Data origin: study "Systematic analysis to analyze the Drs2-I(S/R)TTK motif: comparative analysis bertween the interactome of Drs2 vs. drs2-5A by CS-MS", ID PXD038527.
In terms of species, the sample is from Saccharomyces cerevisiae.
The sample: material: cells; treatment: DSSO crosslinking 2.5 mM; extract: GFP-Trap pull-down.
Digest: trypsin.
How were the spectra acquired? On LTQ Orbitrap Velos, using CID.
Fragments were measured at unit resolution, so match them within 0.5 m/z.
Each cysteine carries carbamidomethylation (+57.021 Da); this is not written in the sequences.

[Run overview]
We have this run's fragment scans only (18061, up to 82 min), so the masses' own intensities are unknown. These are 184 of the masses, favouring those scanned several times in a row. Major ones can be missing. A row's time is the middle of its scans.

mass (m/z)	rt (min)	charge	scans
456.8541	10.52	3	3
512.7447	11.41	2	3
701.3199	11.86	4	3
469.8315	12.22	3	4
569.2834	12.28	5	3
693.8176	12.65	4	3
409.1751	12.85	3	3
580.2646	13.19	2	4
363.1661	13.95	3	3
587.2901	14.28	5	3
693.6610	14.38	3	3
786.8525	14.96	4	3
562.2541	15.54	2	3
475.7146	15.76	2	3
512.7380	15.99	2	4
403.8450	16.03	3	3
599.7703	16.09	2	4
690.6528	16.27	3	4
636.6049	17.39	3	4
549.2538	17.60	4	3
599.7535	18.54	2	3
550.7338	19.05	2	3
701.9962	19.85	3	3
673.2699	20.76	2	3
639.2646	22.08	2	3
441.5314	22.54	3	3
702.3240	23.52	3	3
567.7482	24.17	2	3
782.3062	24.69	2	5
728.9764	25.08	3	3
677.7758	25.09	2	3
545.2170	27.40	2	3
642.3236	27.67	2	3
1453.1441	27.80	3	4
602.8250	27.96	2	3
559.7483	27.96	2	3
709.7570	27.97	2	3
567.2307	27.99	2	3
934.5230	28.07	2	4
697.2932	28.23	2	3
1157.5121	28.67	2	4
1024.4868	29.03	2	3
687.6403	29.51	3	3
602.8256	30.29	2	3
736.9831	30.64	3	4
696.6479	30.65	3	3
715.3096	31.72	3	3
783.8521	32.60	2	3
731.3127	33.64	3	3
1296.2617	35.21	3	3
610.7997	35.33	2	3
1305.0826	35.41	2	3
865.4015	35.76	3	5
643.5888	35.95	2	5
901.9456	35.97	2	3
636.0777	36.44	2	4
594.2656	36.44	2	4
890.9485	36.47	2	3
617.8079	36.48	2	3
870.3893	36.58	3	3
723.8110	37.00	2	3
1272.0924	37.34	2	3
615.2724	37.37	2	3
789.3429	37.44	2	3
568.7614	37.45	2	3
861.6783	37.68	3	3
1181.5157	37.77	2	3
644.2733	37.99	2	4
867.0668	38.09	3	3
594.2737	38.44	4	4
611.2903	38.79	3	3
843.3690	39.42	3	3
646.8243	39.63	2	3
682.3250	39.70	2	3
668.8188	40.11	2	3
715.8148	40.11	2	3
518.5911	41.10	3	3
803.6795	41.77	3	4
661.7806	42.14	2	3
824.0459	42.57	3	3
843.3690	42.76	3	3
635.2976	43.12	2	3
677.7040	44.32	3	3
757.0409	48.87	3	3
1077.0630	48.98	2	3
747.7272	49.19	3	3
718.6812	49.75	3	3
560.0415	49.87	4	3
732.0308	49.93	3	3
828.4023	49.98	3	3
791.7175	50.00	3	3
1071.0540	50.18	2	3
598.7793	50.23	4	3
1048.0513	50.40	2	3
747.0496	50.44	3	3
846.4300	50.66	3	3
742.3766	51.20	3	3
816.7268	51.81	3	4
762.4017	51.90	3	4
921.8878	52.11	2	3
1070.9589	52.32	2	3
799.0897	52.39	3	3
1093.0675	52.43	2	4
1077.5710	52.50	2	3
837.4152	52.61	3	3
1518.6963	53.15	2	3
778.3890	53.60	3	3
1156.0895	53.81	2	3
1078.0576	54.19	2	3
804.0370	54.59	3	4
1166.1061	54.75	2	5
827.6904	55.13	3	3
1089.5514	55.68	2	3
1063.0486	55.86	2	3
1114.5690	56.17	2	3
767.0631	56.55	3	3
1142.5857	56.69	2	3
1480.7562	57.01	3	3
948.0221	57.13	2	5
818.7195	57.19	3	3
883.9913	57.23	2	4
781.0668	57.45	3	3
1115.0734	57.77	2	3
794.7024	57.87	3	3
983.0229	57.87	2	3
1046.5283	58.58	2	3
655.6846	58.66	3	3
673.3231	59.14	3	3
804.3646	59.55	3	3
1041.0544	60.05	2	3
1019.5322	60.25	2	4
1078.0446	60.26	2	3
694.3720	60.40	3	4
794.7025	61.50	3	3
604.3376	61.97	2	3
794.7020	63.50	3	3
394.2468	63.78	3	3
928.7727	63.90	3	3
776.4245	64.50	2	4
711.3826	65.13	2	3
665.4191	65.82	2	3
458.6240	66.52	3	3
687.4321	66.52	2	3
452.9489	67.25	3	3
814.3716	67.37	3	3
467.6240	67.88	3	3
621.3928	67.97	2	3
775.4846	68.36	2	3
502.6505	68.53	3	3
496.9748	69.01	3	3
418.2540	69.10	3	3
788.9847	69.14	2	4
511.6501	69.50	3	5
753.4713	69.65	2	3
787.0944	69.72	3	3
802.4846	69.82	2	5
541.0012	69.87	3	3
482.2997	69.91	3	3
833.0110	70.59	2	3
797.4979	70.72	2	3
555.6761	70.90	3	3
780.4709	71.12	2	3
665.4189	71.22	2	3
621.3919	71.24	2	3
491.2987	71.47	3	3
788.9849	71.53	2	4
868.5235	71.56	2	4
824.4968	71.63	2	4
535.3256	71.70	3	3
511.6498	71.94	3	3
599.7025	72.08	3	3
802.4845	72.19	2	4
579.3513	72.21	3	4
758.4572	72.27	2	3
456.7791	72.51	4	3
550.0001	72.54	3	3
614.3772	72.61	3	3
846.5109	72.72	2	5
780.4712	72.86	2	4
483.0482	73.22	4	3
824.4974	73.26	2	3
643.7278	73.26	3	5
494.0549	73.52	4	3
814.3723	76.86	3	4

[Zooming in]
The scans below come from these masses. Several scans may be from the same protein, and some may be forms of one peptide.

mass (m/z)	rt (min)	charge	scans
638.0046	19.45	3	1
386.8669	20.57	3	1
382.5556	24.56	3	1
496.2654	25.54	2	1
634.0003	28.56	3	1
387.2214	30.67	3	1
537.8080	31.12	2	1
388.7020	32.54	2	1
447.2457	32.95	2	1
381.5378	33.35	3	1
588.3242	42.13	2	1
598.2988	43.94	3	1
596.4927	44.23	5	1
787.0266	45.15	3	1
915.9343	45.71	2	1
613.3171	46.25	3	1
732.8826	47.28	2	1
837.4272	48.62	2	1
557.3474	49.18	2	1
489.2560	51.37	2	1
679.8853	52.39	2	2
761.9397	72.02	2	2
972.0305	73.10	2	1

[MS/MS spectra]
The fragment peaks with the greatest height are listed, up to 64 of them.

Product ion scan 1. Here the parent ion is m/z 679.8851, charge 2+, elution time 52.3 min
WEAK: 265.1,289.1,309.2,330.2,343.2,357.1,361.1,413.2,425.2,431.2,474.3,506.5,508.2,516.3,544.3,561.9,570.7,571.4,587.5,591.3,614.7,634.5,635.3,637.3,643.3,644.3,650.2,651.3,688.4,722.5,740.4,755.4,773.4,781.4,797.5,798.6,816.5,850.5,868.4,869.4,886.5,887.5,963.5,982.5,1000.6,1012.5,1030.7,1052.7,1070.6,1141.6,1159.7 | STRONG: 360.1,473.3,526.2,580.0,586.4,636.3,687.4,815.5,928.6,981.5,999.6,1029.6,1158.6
What each peak is: y2 (289.1), y3 (360.1), y4 (473.3), y5 (586.4), y6 (687.4), y7 (815.5), y8 (928.6), y9 (1029.6), y10 (1158.6), y10++ (580.0), b3 (330.2), b4 (431.2), b5 (544.3), b7 (773.4), b8 (886.5), b9 (999.6), b10 (1070.6), y3-NH3 (343.2), y7-H2O (797.5), y9-NH3 (1012.5), y10-NH3 (1141.6), b4-H2O (413.2), b5-H2O (526.2), b7-H2O (755.4), b8-H2O (868.4), b9-H2O (981.5), b10-H2O (1052.7), a5 (516.3), y3 isotope (361.1), y4 isotope (474.3), y5 isotope (587.5), y6 isotope (688.4), y7-H2O isotope (798.6), y7 isotope (816.5), b8 isotope (887.5), b9 isotope (1000.6), y9 isotope (1030.7), y10 isotope (1159.7)
Plausible peptides:
  TVETLQTLIANR [0.99]
Protein: Rho-GTPase-activating protein RGD3 (RGD3, P38870)

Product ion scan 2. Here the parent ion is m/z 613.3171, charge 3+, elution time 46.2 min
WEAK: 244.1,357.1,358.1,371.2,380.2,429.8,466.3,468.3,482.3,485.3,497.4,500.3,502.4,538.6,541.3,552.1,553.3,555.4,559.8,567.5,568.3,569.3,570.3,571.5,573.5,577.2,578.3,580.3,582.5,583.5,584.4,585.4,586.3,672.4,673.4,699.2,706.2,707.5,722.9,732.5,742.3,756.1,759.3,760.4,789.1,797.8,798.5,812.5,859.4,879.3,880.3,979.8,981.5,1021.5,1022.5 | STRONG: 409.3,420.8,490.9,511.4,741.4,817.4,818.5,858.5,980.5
What each peak is: y3 (357.1), y7 (817.4), y7++ (409.3), y8 (980.5), y8++ (490.9), b6 (672.4), b7 (759.3), b7++ (380.2), b8 (858.5), b8++ (429.8), b9 (1021.5), b9++ (511.4), b10++ (559.8), b13++ (741.4), b14++ (797.8), b8-H2O++ (420.8), b9-H2O++ (502.4), b7 isotope (760.4), y7 isotope (818.5), b8 isotope (859.4), y8 isotope (981.5), b9 isotope (1022.5)
Plausible peptides:
  RDLSEASVYPEYALPK [0.99]
Protein: Small ribosomal subunit protein eS26A (RPS26A, P39938) (or a close relative)

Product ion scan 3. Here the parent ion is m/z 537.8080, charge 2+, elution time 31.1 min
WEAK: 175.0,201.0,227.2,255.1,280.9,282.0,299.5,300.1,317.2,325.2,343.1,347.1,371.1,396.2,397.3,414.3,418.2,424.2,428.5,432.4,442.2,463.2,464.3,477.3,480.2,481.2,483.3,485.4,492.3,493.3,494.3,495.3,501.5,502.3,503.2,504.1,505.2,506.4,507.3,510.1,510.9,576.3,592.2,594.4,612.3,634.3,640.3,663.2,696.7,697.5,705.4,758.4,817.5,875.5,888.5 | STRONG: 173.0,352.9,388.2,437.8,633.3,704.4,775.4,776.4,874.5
What each peak is: y1 (175.0), y3 (463.2), y4 (576.3), y5 (633.3), y5++ (317.2), y6 (704.4), y6++ (352.9), y7 (775.4), y7++ (388.2), y8 (874.5), y8++ (437.8), y9++ (494.3), b2 (201.0), b3 (300.1), b4 (371.1), b5 (442.2), b7 (612.3), y7-NH3 (758.4), b3-H2O (282.0), b5-H2O (424.2), b6-H2O (481.2), b7-H2O (594.4), a2 (173.0), y3 isotope (464.3), y5 isotope (634.3), y6 isotope (705.4), y7 isotope (776.4), y8 isotope (875.5)
Plausible peptides:
  SLVAAGLCKR [0.99]
Protein: S-adenosylmethionine synthase 2 (SAM2, P19358) (or a close relative)

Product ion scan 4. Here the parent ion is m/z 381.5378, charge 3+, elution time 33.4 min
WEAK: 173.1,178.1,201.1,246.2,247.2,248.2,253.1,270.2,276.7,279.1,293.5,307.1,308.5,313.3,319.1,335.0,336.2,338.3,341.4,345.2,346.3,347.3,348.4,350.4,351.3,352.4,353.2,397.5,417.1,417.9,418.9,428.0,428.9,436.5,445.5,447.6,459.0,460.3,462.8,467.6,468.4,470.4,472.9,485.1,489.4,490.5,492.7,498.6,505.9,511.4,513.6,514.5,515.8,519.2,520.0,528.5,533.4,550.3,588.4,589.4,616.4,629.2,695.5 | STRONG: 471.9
What each peak is: y4 (511.4), y8++ (471.9), y9++ (528.5), b2 (201.1), b5 (519.2), a2 (173.1), b5 isotope (520.0)
Plausible peptides:
  SLSCAINHIK [0.99]
Protein: Trafficking protein particle complex II-specific subunit 120 (TRS120, Q04183)

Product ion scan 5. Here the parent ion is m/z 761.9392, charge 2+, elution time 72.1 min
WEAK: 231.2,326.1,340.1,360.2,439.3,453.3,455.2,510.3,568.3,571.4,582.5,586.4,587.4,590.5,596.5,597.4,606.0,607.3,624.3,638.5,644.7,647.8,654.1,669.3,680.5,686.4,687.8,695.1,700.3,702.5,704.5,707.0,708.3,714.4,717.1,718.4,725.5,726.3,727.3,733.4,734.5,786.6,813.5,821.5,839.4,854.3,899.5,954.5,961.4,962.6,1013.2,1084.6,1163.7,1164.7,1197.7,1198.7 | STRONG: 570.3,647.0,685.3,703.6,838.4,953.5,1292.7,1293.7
What each peak is: y2 (231.2), y3 (360.2), y5 (570.3), y6 (685.3), y8 (899.5), y10 (1084.6), y11 (1197.7), b3 (326.1), b4 (439.3), b5 (510.3), b6 (624.3), b8 (838.4), b9 (953.5), b11 (1163.7), b12 (1292.7), y4-H2O (455.2), b6-NH3 (607.3), b8-NH3 (821.5), a6 (596.5), y5 isotope (571.4), y6 isotope (686.4), b8 isotope (839.4), b9 isotope (954.5), b11 isotope (1164.7), y11 isotope (1198.7), b12 isotope (1293.7)
Plausible peptides:
  LVLIANDVDPIELV [0.99]
Protein: Large ribosomal subunit protein eL8B (RPL8B, P29453) (or a close relative)

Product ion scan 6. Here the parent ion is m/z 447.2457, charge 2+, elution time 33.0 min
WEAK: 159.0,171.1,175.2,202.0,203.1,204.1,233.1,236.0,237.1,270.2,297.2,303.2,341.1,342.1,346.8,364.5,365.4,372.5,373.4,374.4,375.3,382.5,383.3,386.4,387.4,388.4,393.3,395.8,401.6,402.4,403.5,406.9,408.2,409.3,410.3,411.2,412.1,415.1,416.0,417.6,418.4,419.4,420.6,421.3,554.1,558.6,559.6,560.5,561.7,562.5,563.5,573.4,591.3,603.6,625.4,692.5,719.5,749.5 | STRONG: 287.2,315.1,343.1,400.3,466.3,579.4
What each peak is: y1 (175.2), y2 (303.2), y3 (466.3), y4 (579.4), y5 (692.5), y6 (749.5), b3 (202.0), b4 (315.1), b6 (591.3), b7 (719.5), b4-H2O (297.2), b5-H2O (410.3), b6-H2O (573.4), a4 (287.2), a5 (400.3), b5-H2O isotope (411.2)
Plausible peptides:
  SGGLIYQR [0.99]
Protein: Trafficking protein particle complex subunit 23 (TRS23, Q03784)

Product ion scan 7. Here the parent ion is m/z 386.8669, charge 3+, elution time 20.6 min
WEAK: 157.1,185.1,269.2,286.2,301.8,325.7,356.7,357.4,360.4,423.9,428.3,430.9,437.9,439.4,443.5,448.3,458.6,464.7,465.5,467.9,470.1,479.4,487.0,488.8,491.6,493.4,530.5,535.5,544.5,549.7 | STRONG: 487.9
What each peak is: y7++ (430.9), y8++ (487.9), y9++ (544.5), b2 (185.1), b4 (428.3)
Plausible peptides:
  ALNEEAEARR [0.99]
Protein: Large ribosomal subunit protein eL19A (RPL19A, P0CX82)

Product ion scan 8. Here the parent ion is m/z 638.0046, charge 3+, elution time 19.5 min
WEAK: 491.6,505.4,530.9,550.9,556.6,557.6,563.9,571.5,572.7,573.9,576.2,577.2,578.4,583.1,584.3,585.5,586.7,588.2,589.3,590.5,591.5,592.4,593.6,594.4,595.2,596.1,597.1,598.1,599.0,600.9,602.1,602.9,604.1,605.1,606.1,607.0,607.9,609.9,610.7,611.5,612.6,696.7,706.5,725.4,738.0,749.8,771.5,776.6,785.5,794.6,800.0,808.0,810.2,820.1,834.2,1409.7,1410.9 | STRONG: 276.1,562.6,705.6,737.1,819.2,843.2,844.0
What each peak is: y2 (276.1), y13++ (737.1), y13+++ (491.6), y14++ (794.6), y15++ (843.2), y15+++ (562.6), y16+++ (605.1), b15++ (819.2), y15-H2O++ (834.2)
Plausible peptides:
  VKPN[Deamidated]NKNISSNRPADTR [0.15]
  VKPNN[Deamidated]KNISSNRPADTR [0.10]
  VKPNNKN[Deamidated]ISSNRPADTR [0.10]
  VKPNNKNISSN[Deamidated]RPADTR [0.10]
The peaks do not settle the modification site.
Protein: Cap-associated protein CAF20 (CAF20, P12962), if the peptide is right

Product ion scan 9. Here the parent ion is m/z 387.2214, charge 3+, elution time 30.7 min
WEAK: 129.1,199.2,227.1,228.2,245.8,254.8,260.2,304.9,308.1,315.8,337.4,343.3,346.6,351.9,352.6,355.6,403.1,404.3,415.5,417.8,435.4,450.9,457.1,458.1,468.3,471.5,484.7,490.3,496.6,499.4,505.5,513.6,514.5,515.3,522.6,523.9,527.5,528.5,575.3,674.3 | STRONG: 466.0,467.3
What each peak is: y2 (260.2), y7++ (417.8), y8++ (467.3), y9++ (523.9), b2 (227.1), b8++ (450.9), a2 (199.2)
Plausible peptides:
  LLVGNKCDLK [0.90]
Protein: GTP-binding protein YPT1 (YPT1, P01123)

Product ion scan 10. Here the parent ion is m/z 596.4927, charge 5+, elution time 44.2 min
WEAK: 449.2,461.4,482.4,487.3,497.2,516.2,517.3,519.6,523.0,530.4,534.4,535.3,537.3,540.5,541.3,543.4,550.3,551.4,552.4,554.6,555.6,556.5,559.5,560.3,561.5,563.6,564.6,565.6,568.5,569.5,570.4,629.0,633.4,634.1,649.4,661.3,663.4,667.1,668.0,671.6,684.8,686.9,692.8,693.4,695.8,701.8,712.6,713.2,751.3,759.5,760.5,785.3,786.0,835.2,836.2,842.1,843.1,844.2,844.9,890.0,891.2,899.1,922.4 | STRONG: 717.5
What each peak is: y22+++ (844.2), b14++ (760.5), b15++ (842.1)
Plausible peptides:
  IPTHPETEQPKGFGYVQFSNMEDAKK [0.90]
Protein: Nuclear localization sequence-binding protein (NSR1, P27476)

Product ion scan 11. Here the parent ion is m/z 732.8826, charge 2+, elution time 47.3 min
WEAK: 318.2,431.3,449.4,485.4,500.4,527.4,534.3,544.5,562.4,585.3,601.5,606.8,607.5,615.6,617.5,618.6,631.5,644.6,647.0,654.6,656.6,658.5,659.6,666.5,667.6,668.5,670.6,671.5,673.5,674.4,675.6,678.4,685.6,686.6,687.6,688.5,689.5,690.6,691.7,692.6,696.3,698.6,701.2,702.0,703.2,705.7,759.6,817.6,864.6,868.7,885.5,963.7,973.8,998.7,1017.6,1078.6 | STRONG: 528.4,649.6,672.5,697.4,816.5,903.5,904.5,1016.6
What each peak is: y8 (816.5), y9 (903.5), y10 (1016.6), b4 (449.4), b5 (562.4), b9 (963.7), b10 (1078.6), y9-H2O (885.5), b3-H2O (318.2), b4-H2O (431.3), b5-H2O (544.5), a5 (534.3), b6-H2O or y6 (631.5), y8 isotope (817.6), y9 isotope (904.5), y10 isotope (1017.6)
Plausible peptides:
  YATLISGKEDGPTI [0.99]
Protein: L-threo-3-hydroxyaspartate ammonia-lyase (SRY1, P36007)

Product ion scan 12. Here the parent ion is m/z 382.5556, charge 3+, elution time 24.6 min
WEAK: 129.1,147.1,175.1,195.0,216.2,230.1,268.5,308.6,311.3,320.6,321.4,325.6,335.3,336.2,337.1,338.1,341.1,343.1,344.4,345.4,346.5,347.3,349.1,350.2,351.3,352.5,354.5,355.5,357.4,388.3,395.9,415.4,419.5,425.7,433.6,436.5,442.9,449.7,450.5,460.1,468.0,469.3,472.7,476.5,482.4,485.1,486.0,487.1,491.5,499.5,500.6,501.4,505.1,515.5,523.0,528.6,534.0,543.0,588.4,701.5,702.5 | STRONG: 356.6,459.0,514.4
What each peak is: y1 (147.1), y5 (588.4), y6 (701.5), y6++ (351.3), y7++ (415.4), y8++ (459.0), y9++ (523.0), b2 (230.1), y6 isotope (702.5)
Plausible peptides:
  TQSKLEALQK [0.99]
Protein: Very-long-chain 3-oxoacyl-CoA reductase (IFA38, P38286) (or a close relative)

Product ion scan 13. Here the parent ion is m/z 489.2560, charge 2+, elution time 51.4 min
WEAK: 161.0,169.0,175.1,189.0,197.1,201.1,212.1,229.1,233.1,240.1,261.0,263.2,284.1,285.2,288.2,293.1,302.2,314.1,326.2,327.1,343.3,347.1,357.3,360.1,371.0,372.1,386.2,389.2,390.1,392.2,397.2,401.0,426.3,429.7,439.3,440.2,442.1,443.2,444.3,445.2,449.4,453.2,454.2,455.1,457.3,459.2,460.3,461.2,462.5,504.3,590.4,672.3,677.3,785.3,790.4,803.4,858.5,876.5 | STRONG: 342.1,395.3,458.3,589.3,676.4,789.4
What each peak is: y1 (175.1), y2 (288.2), y4 (589.3), y5 (676.4), y6 (789.4), y6++ (395.3), y7 (876.5), b2 (189.0), b3 (302.2), b4 (389.2), b7 (803.4), y3-NH3 (457.3), b3-H2O (284.1), b7-H2O (785.3), y4 isotope (590.4), y5 isotope (677.3), y6 isotope (790.4)
Plausible peptides:
  TSISDWIR [0.99]
Protein: Rho-GTPase-activating protein RGD3 (RGD3, P38870)

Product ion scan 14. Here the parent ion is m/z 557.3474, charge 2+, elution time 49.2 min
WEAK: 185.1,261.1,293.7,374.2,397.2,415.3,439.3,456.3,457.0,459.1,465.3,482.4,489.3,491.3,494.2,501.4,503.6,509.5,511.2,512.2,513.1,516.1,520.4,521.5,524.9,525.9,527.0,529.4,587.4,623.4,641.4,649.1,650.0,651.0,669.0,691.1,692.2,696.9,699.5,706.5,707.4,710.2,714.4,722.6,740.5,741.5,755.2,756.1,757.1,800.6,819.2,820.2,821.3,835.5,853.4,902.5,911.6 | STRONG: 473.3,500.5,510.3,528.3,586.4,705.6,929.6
What each peak is: y2 (261.1), y3 (374.2), y4 (473.3), y5 (586.4), y5++ (293.7), y6 (699.5), y7 (800.6), y8 (929.6), y8++ (465.3), b2 (185.1), b4 (415.3), b5 (528.3), b6 (641.4), b7 (740.5), y8-H2O (911.6), b4-H2O (397.2), b5-H2O (510.3), b6-H2O (623.4), b7-H2O (722.6), b8-H2O (835.5), b5-H2O isotope (511.2), b5 isotope (529.4), y5 isotope (587.4), b7 isotope (741.5)
Plausible peptides:
  AIETILVINK [0.99]
Protein: Trafficking protein particle complex subunit 23 (TRS23, Q03784)

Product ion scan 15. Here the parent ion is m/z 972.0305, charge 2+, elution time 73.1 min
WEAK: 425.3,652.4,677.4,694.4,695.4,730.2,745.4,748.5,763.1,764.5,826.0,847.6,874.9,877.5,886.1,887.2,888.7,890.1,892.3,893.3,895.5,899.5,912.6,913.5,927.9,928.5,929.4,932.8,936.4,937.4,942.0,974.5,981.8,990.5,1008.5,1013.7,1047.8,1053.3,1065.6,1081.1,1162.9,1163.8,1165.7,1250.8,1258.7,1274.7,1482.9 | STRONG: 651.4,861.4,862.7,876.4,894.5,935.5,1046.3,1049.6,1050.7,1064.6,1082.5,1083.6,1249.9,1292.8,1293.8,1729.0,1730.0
What each peak is: y4 (425.3), y6 (651.4), y7 (764.5), y8 (861.4), y10 (1049.6), y12 (1249.9), b6 (694.4), b8 (894.5), b10 (1082.5), b12 (1292.8), b16 (1729.0), b6-NH3 (677.4), b8-H2O (876.4), b10-H2O (1064.6), b12-H2O (1274.7), y6 isotope (652.4), b8 isotope (895.5), y10 isotope (1050.7), b10-H2O isotope (1065.6), b10 isotope (1083.6), y12 isotope (1250.8), b12 isotope (1293.8), b16 isotope (1730.0)
Plausible peptides:
  ISFFAQSLSTPIPEPLPV [0.99]
Protein: 1,3-beta-glucan synthase component FKS1 (FKS1, P38631) (or a close relative)

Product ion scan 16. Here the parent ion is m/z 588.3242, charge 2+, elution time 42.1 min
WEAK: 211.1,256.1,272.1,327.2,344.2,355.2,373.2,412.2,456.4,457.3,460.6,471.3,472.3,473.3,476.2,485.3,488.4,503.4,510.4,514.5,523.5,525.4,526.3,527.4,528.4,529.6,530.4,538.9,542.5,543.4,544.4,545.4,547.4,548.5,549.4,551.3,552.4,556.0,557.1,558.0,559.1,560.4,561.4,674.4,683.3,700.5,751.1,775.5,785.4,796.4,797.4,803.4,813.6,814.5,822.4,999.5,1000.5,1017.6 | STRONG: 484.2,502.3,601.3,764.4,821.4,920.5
What each peak is: y2 (272.1), y3 (373.2), y4 (502.3), y5 (601.3), y6 (764.4), y7 (821.4), y8 (920.5), y9++ (510.4), y10++ (538.9), b3 (256.1), b4 (355.2), b5 (412.2), b7 (674.4), b8 (803.4), y4-H2O (484.2), b8-H2O (785.4), a4 (327.2), a8 (775.5), y4 isotope (503.4), y7 isotope (822.4)
Plausible peptides:
  VGVVGYVETPR [0.99]
Protein: Large ribosomal subunit protein uL3 (RPL3, P14126)

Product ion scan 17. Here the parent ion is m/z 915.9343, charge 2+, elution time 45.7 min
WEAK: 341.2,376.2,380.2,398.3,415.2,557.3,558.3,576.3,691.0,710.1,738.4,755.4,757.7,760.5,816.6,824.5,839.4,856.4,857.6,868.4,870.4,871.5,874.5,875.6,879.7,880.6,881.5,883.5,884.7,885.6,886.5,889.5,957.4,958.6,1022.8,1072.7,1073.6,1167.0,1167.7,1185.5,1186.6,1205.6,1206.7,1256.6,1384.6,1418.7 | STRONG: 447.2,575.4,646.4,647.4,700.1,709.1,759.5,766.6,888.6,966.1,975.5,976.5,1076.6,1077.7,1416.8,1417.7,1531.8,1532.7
What each peak is: y3 (376.2), y4 (447.2), y5 (575.4), y6 (646.4), y7 (759.5), y8 (888.6), y9 (975.5), y10 (1076.6), y11 (1205.6), y13 (1416.8), y13++ (709.1), y14 (1531.8), y14++ (766.6), b3 (415.2), b6 (755.4), b7 (856.4), b10 (1185.5), b11 (1256.6), b12 (1384.6), y5-H2O (557.3), y8-H2O (870.4), y8-NH3 (871.5), b3-NH3 (398.3), b6-NH3 (738.4), b7-NH3 (839.4), y5 isotope (576.3), y6 isotope (647.4), y7 isotope (760.5), b7 isotope (857.6), y8 isotope (889.5), y9 isotope (976.5), y10 isotope (1077.7), b10 isotope (1186.6), y11 isotope (1206.7), y13 isotope (1417.7), y14 isotope (1532.7)
Plausible peptides:
  WLDPNETSEIAQANSR [0.99]
Protein: Large ribosomal subunit protein eL19A (RPL19A, P0CX82)

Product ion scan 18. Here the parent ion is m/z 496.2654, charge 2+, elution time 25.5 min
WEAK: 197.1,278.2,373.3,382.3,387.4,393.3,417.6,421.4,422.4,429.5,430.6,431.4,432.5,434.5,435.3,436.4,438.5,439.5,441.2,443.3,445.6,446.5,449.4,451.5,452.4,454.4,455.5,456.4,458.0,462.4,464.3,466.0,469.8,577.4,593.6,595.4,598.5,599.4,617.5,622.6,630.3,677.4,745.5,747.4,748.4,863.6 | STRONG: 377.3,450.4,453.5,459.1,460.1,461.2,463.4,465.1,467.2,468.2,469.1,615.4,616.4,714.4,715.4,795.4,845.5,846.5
What each peak is: y2 (278.2), y3 (377.3), b5 (615.4), b6 (714.4), b7 (845.5), b3-NH3 (382.3), b5 isotope (616.4), b6 isotope (715.4), b7 isotope (846.5)
Plausible peptides:
  RIETDVMK [0.90]
Protein: Ubiquitin-conjugating enzyme E2-24 kDa (UBC8, P28263)

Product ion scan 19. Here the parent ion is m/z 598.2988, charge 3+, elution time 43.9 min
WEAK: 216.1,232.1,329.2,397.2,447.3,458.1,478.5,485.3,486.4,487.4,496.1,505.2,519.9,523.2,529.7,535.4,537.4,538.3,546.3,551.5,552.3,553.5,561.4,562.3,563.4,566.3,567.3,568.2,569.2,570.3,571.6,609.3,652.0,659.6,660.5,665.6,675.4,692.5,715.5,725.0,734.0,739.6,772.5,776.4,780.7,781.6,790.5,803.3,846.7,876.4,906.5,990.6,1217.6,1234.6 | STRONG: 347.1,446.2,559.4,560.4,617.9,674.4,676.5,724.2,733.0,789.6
What each peak is: y2 (232.1), y3 (347.1), y4 (446.2), y5 (559.4), y7 (803.3), y11++ (676.5), y12++ (733.0), y13++ (789.6), y14++ (846.7), b2 (216.1), b3 (329.2), b7 (876.4), b8 (990.6), b10 (1234.6), b10++ (617.9), b13++ (781.6), b9-H2O++ (551.5), b11-H2O++ (665.6), b13-H2O++ (772.5), y6 or b11++ (674.4), b12++ or y12-H2O++ (724.2), y4 isotope (447.3)
Plausible peptides:
  TNIIRDYNEDLVDGR [0.99]
Protein: Squalene synthase ERG9 (ERG9, P29704)

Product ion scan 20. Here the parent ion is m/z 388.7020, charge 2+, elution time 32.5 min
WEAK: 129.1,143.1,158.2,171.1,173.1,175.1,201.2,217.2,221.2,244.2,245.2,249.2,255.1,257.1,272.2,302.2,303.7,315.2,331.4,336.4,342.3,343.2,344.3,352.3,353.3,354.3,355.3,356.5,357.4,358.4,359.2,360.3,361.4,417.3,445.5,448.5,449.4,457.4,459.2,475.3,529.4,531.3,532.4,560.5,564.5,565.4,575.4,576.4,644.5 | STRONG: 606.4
What each peak is: y3 (360.3), y4 (475.3), y5 (606.4), y5++ (303.7), b2 (171.1), b3 (302.2), b5 (531.3), y4-H2O (457.4), a2 (143.1), b5 isotope (532.4)
Plausible peptides:
  GIMDNVK [0.95]
Protein: Chitin synthase 1 (CHS1, P08004)

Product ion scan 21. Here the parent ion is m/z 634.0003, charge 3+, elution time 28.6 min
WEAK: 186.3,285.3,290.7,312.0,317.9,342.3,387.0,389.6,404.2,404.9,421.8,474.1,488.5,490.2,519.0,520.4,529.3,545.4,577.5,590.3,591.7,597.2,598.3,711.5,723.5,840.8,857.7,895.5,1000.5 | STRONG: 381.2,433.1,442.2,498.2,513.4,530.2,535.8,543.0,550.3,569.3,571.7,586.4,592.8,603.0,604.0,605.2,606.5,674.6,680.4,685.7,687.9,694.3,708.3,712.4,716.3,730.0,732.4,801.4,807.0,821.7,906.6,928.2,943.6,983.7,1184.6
What each peak is: y4 (442.2), y5 (513.4), y10 (943.6), y11 (1000.5), y13 (1184.6), y13++ (592.8), y17++ (801.4), b7 (716.3), b15++ (694.3), b16++ (730.0)
Plausible peptides:
  GGR[Dimethyl]GGFRPSGSGANTAPLGR [0.35]
Protein: Nuclear localization sequence-binding protein (NSR1, P27476), if the peptide is right

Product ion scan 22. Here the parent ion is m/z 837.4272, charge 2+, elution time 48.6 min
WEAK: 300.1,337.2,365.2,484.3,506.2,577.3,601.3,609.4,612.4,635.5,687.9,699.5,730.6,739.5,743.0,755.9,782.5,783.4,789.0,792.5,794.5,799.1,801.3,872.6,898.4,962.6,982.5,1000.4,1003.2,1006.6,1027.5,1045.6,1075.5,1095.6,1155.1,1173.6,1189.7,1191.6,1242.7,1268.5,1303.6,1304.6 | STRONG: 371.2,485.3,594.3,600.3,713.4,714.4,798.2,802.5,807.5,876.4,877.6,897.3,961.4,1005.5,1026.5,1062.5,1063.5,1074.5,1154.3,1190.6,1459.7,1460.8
What each peak is: y4 (485.3), y5 (600.3), y6 (713.4), y7 (876.4), y8 (1005.5), y9 (1062.5), y10 (1190.6), y12++ (687.9), b3 (300.1), b5 (484.3), b6 (612.4), b9 (961.4), b10 (1074.5), b11 (1189.7), b13 (1459.7), b13++ (730.6), b6-H2O (594.3), b4 or y3 (371.2), y11 or b12 (1303.6), y5 isotope (601.3), y6 isotope (714.4), y7 isotope (877.6), b9 isotope (962.6), y8 isotope (1006.6), y9 isotope (1063.5), b10 isotope (1075.5), y10 isotope (1191.6), b13 isotope (1460.8)
Plausible peptides:
  ALDALQGEYIDNRPV [0.99]
Protein: Nuclear localization sequence-binding protein (NSR1, P27476)

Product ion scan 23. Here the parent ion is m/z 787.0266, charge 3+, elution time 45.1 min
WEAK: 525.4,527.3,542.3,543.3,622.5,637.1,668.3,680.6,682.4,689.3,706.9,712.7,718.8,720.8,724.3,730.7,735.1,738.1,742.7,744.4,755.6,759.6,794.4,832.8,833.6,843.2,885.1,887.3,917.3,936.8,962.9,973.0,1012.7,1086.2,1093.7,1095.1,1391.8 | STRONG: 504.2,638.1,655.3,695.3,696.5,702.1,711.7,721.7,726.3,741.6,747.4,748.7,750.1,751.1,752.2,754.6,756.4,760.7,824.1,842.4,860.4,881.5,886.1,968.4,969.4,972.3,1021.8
What each peak is: y5 (695.3), y6 (794.4), y7 (881.5), y8 (968.4), y13++ (706.9), y14++ (750.1), y17++ (886.1), y19++ (972.3), y20++ (1021.8), y21++ (1095.1), b8 (747.4), b9 (860.4), b15 (1391.8), b18++ (832.8), b14-H2O++ (638.1), b18-H2O++ (824.1), y8 isotope (969.4)
Plausible peptides:
  AVFVN[Deamidated]GGTISSNSGVSSVCECAR [0.90]
Protein: Translation initiation factor eIF2B subunit beta (GCD7, P32502)

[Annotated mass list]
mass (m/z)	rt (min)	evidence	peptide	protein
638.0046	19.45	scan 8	VKPN[Deamidated]NKNISSNRPADTR (only a guess)	CAF20, if the peptide is right
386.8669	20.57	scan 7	ALNEEAEARR	RPL19A
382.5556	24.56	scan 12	TQSKLEALQK	IFA38 (or a close relative)
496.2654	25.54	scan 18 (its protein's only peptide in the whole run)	RIETDVMK	UBC8 (rests on one peptide)
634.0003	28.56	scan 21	GGR[Dimethyl]GGFRPSGSGANTAPLGR (only a guess)	NSR1, if the peptide is right
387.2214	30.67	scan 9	LLVGNKCDLK	YPT1
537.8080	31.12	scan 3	SLVAAGLCKR	SAM2 (or a close relative)
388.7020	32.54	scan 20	GIMDNVK	CHS1
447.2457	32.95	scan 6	SGGLIYQR	TRS23
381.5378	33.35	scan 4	SLSCAINHIK	TRS120
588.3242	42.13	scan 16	VGVVGYVETPR	RPL3
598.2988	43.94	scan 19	TNIIRDYNEDLVDGR	ERG9
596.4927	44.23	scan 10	IPTHPETEQPKGFGYVQFSNMEDAKK	NSR1
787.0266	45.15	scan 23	AVFVN[Deamidated]GGTISSNSGVSSVCECAR	GCD7
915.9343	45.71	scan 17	WLDPNETSEIAQANSR	RPL19A
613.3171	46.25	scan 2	RDLSEASVYPEYALPK	RPS26A (or a close relative)
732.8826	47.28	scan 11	YATLISGKEDGPTI	SRY1
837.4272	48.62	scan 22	ALDALQGEYIDNRPV	NSR1
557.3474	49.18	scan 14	AIETILVINK	TRS23
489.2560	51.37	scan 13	TSISDWIR	RGD3
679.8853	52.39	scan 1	TVETLQTLIANR	RGD3
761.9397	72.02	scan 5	LVLIANDVDPIELV	RPL8B (or a close relative)
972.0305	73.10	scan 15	ISFFAQSLSTPIPEPLPV	FKS1 (or a close relative)

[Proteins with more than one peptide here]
- Scans 1 and 13: 2 peptides of Rho-GTPase-activating protein RGD3 (RGD3, P38870). These scans cover residues 346-353 and 700-711 of its 785 residues.
- Scans 6 and 14: 2 peptides of Trafficking protein particle complex subunit 23 (TRS23, Q03784). These scans cover residues 2-19 of its 219 residues.
- Scans 7 and 17: 2 peptides of Large ribosomal subunit protein eL19A (RPL19A, P0CX82). These scans cover residues 23-38 and 154-163 of its 189 residues.
- Scans 10 and 22: 2 peptides of Nuclear localization sequence-binding protein (NSR1, P27476). These scans cover residues 298-338 of its 414 residues. Scan 21 may belong here too.